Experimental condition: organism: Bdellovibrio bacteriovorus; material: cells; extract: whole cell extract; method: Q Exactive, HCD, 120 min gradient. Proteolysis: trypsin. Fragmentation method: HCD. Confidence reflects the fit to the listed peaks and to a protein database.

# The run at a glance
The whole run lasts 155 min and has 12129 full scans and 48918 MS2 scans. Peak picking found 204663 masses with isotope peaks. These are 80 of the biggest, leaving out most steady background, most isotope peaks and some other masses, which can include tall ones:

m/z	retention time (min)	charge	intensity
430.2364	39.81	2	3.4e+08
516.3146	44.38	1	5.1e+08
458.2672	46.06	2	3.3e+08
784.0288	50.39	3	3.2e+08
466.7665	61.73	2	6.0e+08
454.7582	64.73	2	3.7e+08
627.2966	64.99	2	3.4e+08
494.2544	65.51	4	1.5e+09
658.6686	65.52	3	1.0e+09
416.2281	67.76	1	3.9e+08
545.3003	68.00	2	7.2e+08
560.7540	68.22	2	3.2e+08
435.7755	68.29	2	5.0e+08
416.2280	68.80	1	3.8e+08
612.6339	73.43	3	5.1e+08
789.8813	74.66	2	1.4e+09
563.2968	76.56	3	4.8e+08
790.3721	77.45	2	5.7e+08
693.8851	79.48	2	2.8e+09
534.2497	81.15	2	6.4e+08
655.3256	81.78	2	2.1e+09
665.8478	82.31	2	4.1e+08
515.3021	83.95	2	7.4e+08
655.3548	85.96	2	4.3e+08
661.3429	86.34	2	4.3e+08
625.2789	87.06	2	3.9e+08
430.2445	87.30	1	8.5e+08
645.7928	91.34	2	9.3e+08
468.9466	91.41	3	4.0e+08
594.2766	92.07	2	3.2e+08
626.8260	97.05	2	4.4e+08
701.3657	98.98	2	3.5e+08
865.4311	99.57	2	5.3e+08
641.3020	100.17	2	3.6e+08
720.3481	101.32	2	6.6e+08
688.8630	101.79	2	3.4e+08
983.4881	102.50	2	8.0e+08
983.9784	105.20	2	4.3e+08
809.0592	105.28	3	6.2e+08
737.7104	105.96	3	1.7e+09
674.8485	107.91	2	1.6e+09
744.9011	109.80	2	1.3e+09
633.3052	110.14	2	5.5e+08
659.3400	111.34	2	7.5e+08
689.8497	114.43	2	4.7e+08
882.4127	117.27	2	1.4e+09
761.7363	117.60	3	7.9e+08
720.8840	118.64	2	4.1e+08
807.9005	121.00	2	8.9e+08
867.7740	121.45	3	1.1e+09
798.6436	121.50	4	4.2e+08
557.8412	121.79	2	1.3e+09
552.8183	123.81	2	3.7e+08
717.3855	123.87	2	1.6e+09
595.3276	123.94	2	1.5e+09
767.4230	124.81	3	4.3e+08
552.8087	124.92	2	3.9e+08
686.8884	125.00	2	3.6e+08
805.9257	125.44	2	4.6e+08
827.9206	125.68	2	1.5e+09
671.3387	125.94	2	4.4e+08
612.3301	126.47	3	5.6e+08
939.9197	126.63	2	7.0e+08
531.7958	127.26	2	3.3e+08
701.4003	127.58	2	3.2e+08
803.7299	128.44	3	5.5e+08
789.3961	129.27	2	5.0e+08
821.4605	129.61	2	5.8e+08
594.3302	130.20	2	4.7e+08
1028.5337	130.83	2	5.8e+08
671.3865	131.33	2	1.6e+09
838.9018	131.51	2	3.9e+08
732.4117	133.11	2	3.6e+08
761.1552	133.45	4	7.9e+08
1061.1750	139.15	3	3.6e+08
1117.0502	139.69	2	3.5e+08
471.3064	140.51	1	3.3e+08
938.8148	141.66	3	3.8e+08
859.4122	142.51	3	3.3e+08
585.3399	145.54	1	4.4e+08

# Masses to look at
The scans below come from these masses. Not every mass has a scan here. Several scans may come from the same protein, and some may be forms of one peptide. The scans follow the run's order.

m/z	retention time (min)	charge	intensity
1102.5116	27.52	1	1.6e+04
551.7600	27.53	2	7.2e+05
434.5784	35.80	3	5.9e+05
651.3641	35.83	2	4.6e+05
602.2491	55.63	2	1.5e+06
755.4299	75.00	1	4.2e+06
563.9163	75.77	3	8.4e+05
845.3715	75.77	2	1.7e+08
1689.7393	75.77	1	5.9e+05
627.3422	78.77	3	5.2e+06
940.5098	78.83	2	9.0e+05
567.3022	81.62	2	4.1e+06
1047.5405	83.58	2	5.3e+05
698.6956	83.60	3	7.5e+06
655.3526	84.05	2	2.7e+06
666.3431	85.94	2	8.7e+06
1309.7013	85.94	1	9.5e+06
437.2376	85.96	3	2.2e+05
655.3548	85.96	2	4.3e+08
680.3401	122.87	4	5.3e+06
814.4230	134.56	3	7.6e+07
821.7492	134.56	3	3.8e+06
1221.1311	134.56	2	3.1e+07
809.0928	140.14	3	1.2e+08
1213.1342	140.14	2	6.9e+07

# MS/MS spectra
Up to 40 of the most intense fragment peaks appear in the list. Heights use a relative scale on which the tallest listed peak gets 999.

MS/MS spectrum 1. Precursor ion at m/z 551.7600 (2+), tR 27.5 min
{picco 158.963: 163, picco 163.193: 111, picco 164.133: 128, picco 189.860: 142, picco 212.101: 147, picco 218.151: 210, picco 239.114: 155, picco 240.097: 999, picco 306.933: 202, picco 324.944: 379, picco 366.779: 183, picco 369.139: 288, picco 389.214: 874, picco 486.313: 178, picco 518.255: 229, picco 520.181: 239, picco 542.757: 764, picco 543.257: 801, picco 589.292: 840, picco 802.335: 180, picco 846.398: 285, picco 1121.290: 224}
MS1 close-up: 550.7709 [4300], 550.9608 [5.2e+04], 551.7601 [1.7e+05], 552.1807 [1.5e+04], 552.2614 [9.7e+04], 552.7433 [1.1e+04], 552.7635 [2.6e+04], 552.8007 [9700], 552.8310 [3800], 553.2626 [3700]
Interpreted peaks: 218.151 y2, 239.114 b2-H2O, 240.097 b2-NH3, 369.139 b3-NH3, 389.214 y4, 518.255 y5, 542.757 precursor-H2O²⁺, 543.257 precursor-H2O²⁺ iso1, 589.292 y6, 846.398 y8
Peptide: QQEQAEGNAK
Assignment confidence: 0.99

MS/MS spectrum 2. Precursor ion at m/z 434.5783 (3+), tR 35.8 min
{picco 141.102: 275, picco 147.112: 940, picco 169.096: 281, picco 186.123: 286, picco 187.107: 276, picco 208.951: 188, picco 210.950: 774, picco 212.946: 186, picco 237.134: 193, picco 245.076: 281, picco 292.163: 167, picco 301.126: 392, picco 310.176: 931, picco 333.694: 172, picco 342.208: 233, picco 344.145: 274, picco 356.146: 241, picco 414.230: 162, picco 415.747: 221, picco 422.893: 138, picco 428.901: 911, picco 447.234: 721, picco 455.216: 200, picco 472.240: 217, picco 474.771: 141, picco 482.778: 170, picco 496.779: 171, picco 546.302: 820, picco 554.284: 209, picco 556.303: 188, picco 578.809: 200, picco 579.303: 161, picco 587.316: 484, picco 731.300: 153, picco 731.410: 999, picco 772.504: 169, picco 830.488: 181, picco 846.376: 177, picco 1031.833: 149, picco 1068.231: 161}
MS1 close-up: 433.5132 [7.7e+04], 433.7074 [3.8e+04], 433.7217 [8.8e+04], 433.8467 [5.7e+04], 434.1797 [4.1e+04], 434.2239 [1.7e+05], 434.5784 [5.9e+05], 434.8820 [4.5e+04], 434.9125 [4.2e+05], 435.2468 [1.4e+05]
Interpreted peaks: 147.112 y1, 237.134 int(VH), 245.076 int(ED), 292.163 y2-H2O, 310.176 y2, 344.145 int(EDV), 356.146 b3-NH3, 415.747 y6²⁺, 428.901 precursor-NH3³⁺, 447.234 y3, 455.216 b4-NH3, 472.240 b4, 496.779 b8²⁺, 546.302 y4, 554.284 b5-NH3, 587.316 y9²⁺, 830.488 y6
Peptide: KEDVVK(+57.02)VHYK
Assignment confidence: 0.75

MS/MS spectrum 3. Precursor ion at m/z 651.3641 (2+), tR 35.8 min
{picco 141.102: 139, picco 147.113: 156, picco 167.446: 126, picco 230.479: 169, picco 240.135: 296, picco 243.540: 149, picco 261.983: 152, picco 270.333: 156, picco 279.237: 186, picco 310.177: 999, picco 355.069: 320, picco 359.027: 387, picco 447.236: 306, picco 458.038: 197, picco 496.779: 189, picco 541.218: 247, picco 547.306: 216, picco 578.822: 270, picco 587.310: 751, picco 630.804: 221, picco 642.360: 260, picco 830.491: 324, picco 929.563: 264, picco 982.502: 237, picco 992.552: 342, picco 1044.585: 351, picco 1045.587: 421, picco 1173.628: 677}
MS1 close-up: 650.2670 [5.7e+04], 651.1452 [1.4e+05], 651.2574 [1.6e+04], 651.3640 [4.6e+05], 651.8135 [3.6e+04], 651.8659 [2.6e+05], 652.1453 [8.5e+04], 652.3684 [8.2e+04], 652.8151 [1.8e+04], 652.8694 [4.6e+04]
Interpreted peaks: 147.113 y1, 240.135 b2-H2O, 310.177 y2, 447.236 y3, 496.779 b8²⁺, 642.360 precursor-H2O²⁺, 830.491 y6, 929.563 y7, 992.552 b8, 1044.585 y8, 1045.587 y8 iso1, 1173.628 y9
Peptide: KEDVVK(+57.02)VHYK
Assignment confidence: 0.70

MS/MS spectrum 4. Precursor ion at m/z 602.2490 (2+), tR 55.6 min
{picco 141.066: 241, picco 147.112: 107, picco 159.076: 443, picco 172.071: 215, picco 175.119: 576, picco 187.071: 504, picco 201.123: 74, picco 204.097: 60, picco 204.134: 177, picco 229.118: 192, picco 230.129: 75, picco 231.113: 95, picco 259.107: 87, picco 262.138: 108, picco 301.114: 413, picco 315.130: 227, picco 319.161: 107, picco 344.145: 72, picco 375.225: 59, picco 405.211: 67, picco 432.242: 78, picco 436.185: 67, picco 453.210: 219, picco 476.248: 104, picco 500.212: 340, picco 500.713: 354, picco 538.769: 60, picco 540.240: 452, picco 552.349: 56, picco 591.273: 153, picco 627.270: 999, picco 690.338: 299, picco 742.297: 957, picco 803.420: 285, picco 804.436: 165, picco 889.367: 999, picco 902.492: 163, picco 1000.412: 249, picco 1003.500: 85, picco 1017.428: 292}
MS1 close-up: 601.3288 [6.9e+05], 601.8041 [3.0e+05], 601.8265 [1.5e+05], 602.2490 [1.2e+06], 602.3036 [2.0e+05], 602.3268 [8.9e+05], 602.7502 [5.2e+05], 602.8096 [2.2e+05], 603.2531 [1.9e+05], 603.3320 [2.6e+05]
Interpreted peaks: 159.076 a2, 175.119 y1, 187.071 b2, 315.130 b3, 436.185 y3-NH3, 453.210 y3, 500.212 y8-H2O²⁺, 500.713 y8-H2O²⁺ iso1, 540.240 y4, 627.270 y5, 742.297 y6, 889.367 y7, 1017.428 y8
Peptide: GEQFDSSYDR
Assignment confidence: 0.99

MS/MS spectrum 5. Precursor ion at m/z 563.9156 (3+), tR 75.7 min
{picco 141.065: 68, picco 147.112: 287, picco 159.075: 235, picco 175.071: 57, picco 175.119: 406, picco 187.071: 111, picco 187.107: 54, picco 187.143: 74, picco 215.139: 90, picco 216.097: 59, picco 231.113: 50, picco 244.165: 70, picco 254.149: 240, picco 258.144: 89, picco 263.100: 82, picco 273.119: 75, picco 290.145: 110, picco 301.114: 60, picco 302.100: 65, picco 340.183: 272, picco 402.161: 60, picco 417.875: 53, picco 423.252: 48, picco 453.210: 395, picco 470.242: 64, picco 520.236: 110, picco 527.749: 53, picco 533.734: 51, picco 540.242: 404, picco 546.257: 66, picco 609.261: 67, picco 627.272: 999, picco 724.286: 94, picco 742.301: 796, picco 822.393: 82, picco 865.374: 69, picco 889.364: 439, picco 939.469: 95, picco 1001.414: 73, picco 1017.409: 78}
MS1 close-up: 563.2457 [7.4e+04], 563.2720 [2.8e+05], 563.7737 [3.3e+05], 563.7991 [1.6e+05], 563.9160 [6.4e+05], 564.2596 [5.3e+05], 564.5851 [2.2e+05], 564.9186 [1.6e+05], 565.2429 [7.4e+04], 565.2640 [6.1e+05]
Against scan 4, this peptide measures about 486.24 Da heavier. Shared peaks include scan 4's y1, y3, y4, y5, y6, y7 and y8.
Interpreted peaks: 141.065 b2-H2O, 159.075 b2, 175.071 int(SS), 175.119 y1, 187.071 int(GE), 187.143 int(TL-CO), 215.139 int(TL), 216.097 int(TN), 244.165 a3, 254.149 b3-H2O, 263.100 int(FD), 273.119 y2-NH3, 290.145 y2, 301.114 int(NGE), 402.161 int(TNGE), 453.210 y3, 540.242 y4, 609.261 y5-H2O, 627.272 y5, 724.286 y6-H2O, 742.301 y6, 889.364 y7, 1017.409 y8
Peptide: GTLTNGEQFDSSYDR
Assignment confidence: 0.99

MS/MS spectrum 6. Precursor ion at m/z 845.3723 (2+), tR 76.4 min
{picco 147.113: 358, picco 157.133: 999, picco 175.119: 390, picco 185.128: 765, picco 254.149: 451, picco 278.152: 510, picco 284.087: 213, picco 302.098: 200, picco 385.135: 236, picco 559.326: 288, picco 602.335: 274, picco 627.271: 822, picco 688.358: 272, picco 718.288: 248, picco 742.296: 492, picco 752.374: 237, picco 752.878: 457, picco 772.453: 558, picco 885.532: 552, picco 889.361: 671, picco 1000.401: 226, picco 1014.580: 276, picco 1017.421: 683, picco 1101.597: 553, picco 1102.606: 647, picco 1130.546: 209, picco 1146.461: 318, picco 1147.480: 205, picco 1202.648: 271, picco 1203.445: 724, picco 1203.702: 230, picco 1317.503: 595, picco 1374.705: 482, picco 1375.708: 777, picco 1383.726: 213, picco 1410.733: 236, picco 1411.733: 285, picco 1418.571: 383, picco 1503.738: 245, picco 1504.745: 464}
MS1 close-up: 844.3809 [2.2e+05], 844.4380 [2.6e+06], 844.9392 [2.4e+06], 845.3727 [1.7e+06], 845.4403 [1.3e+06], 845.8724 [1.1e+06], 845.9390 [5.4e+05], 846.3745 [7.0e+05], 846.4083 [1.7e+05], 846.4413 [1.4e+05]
Same neutral mass as scan 5, in a different charge state. The peaks in common include that scan's y1, y5, y6, y7 and y8.
Interpreted peaks: 175.119 y1, 254.149 b3-H2O, 627.271 y5, 742.296 y6, 889.361 y7, 1000.401 y8-NH3, 1017.421 y8, 1146.461 y9, 1418.571 y12
Peptide: GTLTNGEQFDSSYDR
Assignment confidence: 0.99
Probably co-isolated: ALEGDTSEIGRPAIMK, 2+, precursor 844.44. Ions: 147.113 y1, 185.128 b2, 278.152 y2, 559.326 y5, 885.532 y8, 1101.597 y10, 1202.648 y11, 1374.705 y13, 1503.738 y14

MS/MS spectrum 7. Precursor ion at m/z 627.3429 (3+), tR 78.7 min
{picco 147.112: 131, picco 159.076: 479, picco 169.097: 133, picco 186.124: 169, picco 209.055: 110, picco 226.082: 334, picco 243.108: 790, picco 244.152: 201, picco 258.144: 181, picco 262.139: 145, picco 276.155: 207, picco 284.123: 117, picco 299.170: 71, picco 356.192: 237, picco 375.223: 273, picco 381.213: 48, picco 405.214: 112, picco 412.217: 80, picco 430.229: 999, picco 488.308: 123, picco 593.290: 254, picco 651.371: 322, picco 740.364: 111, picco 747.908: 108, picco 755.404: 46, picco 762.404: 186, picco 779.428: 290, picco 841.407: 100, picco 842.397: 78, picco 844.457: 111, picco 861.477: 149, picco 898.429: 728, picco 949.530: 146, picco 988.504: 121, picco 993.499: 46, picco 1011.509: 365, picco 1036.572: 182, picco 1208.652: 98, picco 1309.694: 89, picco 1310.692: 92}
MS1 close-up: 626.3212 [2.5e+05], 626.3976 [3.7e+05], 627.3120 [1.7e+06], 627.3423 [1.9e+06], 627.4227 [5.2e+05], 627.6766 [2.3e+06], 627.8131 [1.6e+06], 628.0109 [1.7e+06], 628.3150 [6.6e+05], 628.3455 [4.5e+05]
Interpreted peaks: 147.112 y1, 159.076 b2, 258.144 y2-H2O, 276.155 y2, 299.170 int(GLQ), 375.223 y3, 381.213 y6-H2O²⁺, 405.214 int(LQY), 488.308 y4, 651.371 y5, 747.908 y13²⁺, 755.404 b8-H2O, 762.404 y6-NH3, 779.428 y6, 844.457 b9, 861.477 y16²⁺, 949.530 y8, 988.504 b11, 1036.572 y9, 1208.652 y11, 1309.694 y12, 1310.692 y12 iso1
Peptide: SAAGVK(+57.02)TTASGLQYIVEK
Assignment confidence: 0.90

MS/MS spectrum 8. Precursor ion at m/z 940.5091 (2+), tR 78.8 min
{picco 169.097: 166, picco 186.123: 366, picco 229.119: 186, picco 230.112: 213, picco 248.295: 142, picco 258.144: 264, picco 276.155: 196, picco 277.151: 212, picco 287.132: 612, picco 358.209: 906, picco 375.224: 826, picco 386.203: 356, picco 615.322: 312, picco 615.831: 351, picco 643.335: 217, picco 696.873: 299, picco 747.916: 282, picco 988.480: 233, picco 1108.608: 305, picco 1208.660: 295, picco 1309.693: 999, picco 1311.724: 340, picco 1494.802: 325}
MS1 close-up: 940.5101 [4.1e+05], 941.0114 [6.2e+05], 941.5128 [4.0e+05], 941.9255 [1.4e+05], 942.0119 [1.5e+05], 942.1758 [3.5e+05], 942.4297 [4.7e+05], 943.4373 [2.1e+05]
Same neutral mass as scan 7, in a different charge state and at about the same time. Shared peaks include that scan's y2, y3, y11, y12 and y13²⁺.
Interpreted peaks: 229.119 int(VE), 230.112 b3, 258.144 y2-H2O, 276.155 y2, 287.132 b4, 358.209 a5, 375.224 y3, 386.203 b5, 615.322 b13²⁺, 696.873 b14²⁺, 747.916 y13²⁺, 1208.660 y11, 1309.693 y12, 1494.802 y13
Peptide: SAAGVK(+57.02)TTASGLQYIVEK
Assignment confidence: 0.90

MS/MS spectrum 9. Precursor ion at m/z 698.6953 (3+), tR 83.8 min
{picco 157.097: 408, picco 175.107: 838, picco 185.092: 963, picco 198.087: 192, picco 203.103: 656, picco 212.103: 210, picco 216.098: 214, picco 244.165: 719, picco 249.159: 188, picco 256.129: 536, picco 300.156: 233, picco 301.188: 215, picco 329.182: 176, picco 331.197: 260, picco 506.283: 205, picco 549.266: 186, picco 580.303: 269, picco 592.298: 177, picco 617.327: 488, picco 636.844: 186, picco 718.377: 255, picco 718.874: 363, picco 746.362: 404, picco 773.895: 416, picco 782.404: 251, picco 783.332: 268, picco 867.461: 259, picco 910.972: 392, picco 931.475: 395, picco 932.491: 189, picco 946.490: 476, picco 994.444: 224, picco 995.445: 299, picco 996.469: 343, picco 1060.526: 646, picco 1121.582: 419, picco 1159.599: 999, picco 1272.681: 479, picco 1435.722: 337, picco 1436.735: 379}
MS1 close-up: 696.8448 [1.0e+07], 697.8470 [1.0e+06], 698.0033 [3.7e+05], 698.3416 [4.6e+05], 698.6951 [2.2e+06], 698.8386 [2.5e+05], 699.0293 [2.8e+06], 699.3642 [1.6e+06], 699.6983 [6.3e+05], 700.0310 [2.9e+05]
Interpreted peaks: 157.097 y3-H2O²⁺, 175.107 a2, 185.092 b2-H2O, 198.087 int(ASG-H2O), 203.103 b2, 216.098 int(ASG), 244.165 y2, 256.129 b3-H2O, 329.182 int(ASGL), 331.197 y3, 580.303 y11²⁺, 617.327 y7, 636.844 y12²⁺, 718.377 y13²⁺, 718.874 y13²⁺ iso1, 746.362 y8, 773.895 y14-NH3²⁺, 782.404 y14²⁺, 867.461 y16²⁺, 910.972 y17²⁺, 931.475 y9, 946.490 y18²⁺, 1060.526 y10, 1159.599 y11, 1272.681 y12
Peptide: TTASGLQYIVEK(+57.02)EGTGASPK
Assignment confidence: 0.90

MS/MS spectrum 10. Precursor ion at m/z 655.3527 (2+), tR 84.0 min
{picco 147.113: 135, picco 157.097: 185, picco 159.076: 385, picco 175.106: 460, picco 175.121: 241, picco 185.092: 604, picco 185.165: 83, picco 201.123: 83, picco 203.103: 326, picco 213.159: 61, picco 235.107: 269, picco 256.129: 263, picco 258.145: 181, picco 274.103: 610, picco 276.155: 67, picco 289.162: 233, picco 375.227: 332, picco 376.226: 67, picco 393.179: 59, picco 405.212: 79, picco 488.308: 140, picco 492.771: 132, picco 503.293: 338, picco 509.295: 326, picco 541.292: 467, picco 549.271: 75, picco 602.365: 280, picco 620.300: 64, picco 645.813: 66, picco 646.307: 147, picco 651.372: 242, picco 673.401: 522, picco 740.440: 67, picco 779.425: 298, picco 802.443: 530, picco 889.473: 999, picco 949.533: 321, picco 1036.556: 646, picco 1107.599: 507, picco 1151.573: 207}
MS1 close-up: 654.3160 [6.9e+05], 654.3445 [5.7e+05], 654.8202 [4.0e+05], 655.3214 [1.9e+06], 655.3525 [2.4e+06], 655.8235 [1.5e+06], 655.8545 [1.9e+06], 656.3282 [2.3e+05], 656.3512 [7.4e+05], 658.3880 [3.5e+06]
Relative to scan 7, this peptide measures about 570.32 Da lighter. Shared peaks include scan 7's y1, y2, y3, y4, y5, y6, y8 and y9.
Interpreted peaks: 147.113 y1, 175.106 a2, 185.092 b2-H2O, 185.165 int(IV-CO), 203.103 b2, 213.159 int(IV), 256.129 b3-H2O, 258.145 y2-H2O, 276.155 y2, 375.227 y3, 376.226 int(YIV), 405.212 int(LQY), 488.308 y4, 651.372 y5, 779.425 y6, 949.533 y8, 1036.556 y9, 1107.599 y10
Peptide: TTASGLQYIVEK
Assignment confidence: 0.99
Probably co-isolated: SADFSEAVQTVR, 2+, precursor 655.32. Ions: 159.076 b2, 274.103 b3, 503.293 y4, 602.365 y5, 673.401 y6, 802.443 y7, 889.473 y8, 1151.573 y10

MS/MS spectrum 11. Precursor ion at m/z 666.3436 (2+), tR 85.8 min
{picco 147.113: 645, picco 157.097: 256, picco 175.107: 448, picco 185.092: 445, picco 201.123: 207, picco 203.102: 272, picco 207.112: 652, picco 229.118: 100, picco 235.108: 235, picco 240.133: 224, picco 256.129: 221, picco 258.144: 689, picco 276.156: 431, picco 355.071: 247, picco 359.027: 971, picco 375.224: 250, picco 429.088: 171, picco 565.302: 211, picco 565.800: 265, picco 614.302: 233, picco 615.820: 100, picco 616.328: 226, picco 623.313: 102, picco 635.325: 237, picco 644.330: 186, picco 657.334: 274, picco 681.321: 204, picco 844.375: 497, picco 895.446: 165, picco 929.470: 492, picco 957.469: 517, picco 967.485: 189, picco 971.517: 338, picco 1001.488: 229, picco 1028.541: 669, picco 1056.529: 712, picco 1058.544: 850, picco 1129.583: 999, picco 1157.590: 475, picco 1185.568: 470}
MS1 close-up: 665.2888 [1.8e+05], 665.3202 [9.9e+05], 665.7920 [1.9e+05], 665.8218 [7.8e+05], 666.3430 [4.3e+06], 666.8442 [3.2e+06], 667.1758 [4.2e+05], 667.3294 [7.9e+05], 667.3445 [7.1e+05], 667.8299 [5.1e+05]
Interpreted peaks: -
Peptide: unknown

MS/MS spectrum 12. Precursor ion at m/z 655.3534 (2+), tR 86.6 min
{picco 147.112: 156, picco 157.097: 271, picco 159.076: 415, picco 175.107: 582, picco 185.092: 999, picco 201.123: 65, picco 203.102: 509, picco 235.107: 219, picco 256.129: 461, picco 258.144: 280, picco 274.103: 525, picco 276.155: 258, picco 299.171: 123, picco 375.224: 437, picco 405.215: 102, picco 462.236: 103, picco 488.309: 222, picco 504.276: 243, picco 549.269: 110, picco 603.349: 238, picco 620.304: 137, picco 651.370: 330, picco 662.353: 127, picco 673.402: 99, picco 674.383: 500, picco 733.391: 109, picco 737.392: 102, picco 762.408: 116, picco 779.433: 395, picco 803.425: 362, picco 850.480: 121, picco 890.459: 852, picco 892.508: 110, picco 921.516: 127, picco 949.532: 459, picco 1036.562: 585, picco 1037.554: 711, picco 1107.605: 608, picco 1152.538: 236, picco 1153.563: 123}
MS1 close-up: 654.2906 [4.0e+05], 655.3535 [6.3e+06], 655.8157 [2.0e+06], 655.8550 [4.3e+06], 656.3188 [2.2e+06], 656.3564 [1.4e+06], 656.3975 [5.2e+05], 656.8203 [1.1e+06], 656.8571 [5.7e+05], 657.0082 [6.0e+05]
Same precursor as scan 10, but 3 min later. Recurring here: scan 10's y2, y3, y4, y5, y6, y8, y9 and y10.
Interpreted peaks: 147.112 y1, 159.076 int(AS), 175.107 a2, 185.092 b2-H2O, 203.102 b2, 256.129 b3-H2O, 258.144 y2-H2O, 276.155 y2, 299.171 int(GLQ), 375.224 y3, 405.215 int(LQY), 462.236 int(GLQY), 488.309 y4, 651.370 y5, 762.408 y6-NH3, 779.433 y6, 892.508 y7, 949.532 y8, 1036.562 y9, 1107.605 y10
Peptide: TTASGLQYIVEK
Assignment confidence: 0.99

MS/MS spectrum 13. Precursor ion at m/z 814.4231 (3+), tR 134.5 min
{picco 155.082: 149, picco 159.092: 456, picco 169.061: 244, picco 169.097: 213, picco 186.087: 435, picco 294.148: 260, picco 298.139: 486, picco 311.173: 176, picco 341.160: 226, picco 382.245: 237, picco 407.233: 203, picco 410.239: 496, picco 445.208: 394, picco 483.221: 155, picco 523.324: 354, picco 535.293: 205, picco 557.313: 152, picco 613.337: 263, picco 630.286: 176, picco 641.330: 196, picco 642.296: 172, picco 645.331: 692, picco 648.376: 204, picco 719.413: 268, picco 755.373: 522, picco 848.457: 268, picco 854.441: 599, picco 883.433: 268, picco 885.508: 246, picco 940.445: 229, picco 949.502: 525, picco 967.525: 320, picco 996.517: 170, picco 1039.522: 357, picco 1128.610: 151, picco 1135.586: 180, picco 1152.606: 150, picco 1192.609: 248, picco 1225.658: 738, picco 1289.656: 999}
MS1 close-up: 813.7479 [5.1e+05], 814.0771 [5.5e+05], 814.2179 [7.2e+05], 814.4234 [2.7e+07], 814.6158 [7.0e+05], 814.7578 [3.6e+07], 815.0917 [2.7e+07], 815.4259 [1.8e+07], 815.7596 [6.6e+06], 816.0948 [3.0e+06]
Interpreted peaks: 155.082 int(PG), 159.092 imm. W, 169.061 b2-NH3, 169.097 int(PA), 186.087 b2, 294.148 y2, 298.139 int(PAE), 311.173 int(PVGG), 341.160 int(PGW), 407.233 y3, 410.239 int(PVGGV), 445.208 int(PAEF), 483.221 b5, 523.324 int(PVGGVI), 535.293 y4, 613.337 y11-CH4SO²⁺, 630.286 b6, 641.330 int(PAEFPV), 645.331 y11²⁺, 648.376 y5, 719.413 y6, 848.457 y7, 883.433 b9, 885.508 y8-CH4SO, 940.445 b10, 949.502 y8, 1039.522 b11, 1128.610 y10-CH4SO, 1135.586 y9, 1152.606 b12, 1192.609 y10, 1225.658 y11-CH4SO, 1289.656 y11
Peptide: GQPAEFPVGGVIPGWTEALQLM(+15.99)K
Assignment confidence: 0.99

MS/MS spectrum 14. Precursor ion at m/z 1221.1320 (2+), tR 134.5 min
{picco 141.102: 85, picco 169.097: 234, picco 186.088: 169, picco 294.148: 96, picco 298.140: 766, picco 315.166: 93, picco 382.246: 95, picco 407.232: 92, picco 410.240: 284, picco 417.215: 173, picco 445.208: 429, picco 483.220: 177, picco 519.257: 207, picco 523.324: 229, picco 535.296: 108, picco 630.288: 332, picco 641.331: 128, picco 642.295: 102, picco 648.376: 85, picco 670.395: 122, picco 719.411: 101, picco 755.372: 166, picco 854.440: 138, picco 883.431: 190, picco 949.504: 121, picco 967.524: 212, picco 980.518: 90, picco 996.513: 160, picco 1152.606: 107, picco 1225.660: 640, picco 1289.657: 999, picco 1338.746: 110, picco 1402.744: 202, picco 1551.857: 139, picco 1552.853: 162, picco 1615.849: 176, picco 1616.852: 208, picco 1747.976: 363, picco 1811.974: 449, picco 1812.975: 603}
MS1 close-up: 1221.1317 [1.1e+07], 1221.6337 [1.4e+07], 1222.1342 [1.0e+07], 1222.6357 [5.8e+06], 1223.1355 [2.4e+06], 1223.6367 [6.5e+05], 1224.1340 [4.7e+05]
The same neutral mass as scan 13, at another charge and at about the same time. The peaks in common include that scan's b12, y2, y3, y4, y5, y6, y8 and y11.
Interpreted peaks: 186.088 b2, 294.148 y2, 298.140 int(PAE), 407.232 y3, 410.240 int(PVGGV), 445.208 int(PAEF), 483.220 b5, 523.324 int(PVGGVI), 535.296 y4, 630.288 b6, 641.331 int(PAEFPV), 648.376 y5, 719.411 y6, 883.431 b9, 949.504 y8, 1152.606 b12, 1225.660 y11-CH4SO, 1289.657 y11, 1338.746 y12-CH4SO, 1402.744 y12, 1551.857 y15-CH4SO, 1552.853 y15-CH4SO iso1, 1615.849 y15, 1616.852 y15 iso1, 1747.976 y17-CH4SO, 1811.974 y17, 1812.975 y17 iso1
Peptide: GQPAEFPVGGVIPGWTEALQLM(+15.99)K
Assignment confidence: 0.99

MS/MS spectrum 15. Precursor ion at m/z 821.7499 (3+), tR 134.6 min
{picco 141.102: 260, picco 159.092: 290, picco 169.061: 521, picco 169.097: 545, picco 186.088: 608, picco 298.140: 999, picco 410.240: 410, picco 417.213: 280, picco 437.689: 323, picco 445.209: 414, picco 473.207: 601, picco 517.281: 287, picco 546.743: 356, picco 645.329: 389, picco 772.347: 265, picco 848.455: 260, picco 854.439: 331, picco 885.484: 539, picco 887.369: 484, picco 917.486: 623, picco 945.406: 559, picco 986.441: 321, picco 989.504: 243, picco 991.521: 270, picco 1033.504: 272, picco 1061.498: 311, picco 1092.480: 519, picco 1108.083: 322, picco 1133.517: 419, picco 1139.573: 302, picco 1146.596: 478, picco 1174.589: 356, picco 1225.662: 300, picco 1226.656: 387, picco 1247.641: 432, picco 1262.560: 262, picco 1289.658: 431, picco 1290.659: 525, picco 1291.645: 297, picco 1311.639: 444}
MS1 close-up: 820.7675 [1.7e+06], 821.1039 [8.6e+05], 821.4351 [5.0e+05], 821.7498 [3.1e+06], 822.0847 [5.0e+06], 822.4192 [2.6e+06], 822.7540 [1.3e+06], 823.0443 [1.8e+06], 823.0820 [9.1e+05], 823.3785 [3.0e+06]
Interpreted peaks: 159.092 imm. W, 169.061 b2-NH3, 186.088 b2, 410.240 int(PVGGV), 517.281 y4-H2O, 645.329 y11²⁺, 848.455 y7, 945.406 b10-NH3, 1033.504 a11, 1061.498 b11, 1139.573 y21²⁺, 1146.596 a12, 1174.589 b12, 1225.662 y11-CH4SO, 1226.656 y11-CH4SO iso1, 1289.658 y11, 1290.659 y11 iso1, 1311.639 b14-NH3
Peptide: GQPAEFPVGGVIPGWTEALQLM(+15.99)K with a sodium ion in place of a proton (+21.982 Da); the site is not settled
Assignment confidence: 0.40

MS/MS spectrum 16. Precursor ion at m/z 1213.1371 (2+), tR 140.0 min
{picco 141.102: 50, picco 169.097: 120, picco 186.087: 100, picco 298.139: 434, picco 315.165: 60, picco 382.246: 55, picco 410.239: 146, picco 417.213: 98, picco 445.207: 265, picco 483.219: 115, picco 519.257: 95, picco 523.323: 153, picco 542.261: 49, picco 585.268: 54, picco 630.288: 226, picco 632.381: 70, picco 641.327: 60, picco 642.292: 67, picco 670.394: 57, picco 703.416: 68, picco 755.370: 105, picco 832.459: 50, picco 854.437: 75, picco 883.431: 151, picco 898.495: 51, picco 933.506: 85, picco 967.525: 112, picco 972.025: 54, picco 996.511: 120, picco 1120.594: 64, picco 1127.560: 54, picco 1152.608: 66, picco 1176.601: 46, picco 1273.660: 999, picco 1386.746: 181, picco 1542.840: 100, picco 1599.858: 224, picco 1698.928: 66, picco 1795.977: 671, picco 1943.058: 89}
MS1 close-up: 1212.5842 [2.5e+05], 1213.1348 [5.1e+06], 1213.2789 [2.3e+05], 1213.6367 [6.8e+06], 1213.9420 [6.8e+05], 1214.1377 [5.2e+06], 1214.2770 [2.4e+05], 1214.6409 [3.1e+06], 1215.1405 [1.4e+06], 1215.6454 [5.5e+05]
Relative to scan 13, the neutral mass is about 15.99 Da lighter. The peaks in common include that scan's b2, b5, b6, b9 and b12. Moved by the same mass: scan 13's y5 to 632.381, y6 to 703.416, y7 to 832.459, y8 to 933.506, y10 to 1176.601.
Interpreted peaks: 141.102 int(PA-CO), 169.097 int(PA), 186.087 b2, 298.139 int(PAE), 410.239 int(PVGGV), 445.207 int(PAEF), 483.219 b5, 523.323 int(PVGGVI), 542.261 int(PAEFP), 630.288 b6, 632.381 y5, 641.327 int(PAEFPV), 642.292 int(PGWTEA), 703.416 y6, 832.459 y7, 883.431 b9, 898.495 y17²⁺, 933.506 y8, 972.025 y18²⁺, 1120.594 y21²⁺, 1152.608 b12, 1176.601 y10, 1273.660 y11, 1386.746 y12, 1542.840 y14, 1599.858 y15, 1698.928 y16, 1795.977 y17, 1943.058 y18
Peptide: GQPAEFPVGGVIPGWTEALQLMK
Assignment confidence: 0.99

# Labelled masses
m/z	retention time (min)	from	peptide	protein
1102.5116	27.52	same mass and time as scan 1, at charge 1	QQEQAEGNAK	fkpA
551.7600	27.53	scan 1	QQEQAEGNAK	fkpA
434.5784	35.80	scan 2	KEDVVK(+57.02)VHYK (uncertain)	fkpA, if the peptide is right
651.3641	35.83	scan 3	KEDVVK(+57.02)VHYK (uncertain)	fkpA, if the peptide is right
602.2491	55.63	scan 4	GEQFDSSYDR	fkpA
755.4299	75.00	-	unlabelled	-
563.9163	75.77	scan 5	GTLTNGEQFDSSYDR	fkpA
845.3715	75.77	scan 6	GTLTNGEQFDSSYDR	fkpA
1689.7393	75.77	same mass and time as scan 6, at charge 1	GTLTNGEQFDSSYDR	fkpA
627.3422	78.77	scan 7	SAAGVK(+57.02)TTASGLQYIVEK	fkpA
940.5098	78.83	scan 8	SAAGVK(+57.02)TTASGLQYIVEK	fkpA
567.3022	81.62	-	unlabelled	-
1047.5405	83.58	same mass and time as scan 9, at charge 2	TTASGLQYIVEK(+57.02)EGTGASPK	fkpA
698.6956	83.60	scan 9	TTASGLQYIVEK(+57.02)EGTGASPK	fkpA
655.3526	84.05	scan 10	TTASGLQYIVEK	fkpA
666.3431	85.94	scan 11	unlabelled	-
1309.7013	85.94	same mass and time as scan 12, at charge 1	TTASGLQYIVEK	fkpA
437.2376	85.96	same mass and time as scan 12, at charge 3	TTASGLQYIVEK	fkpA
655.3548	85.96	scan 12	TTASGLQYIVEK	fkpA
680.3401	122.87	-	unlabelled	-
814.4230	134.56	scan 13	GQPAEFPVGGVIPGWTEALQLM(+15.99)K	fkpA
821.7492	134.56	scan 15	GQPAEFPVGGVIPGWTEALQLM(+15.99)K, carrying a sodium ion in place of a proton (+21.982 Da) at an undetermined site (only a guess)	fkpA, if the peptide is right
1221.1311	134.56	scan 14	GQPAEFPVGGVIPGWTEALQLM(+15.99)K	fkpA
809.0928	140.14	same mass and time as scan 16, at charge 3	GQPAEFPVGGVIPGWTEALQLMK	fkpA
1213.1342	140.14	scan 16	GQPAEFPVGGVIPGWTEALQLMK	fkpA

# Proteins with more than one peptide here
- Scans 1, 4, 5, 6, 7, 8, 9, 10, 12, 13, 14 and 16: 7 peptides of Peptidyl-prolyl cis-trans isomerase (fkpA, Q6MK44). These scans cover residues 91-100, 111-136 and 147-184 of its 231 residues. Scans 2, 3 and 15 may belong here too.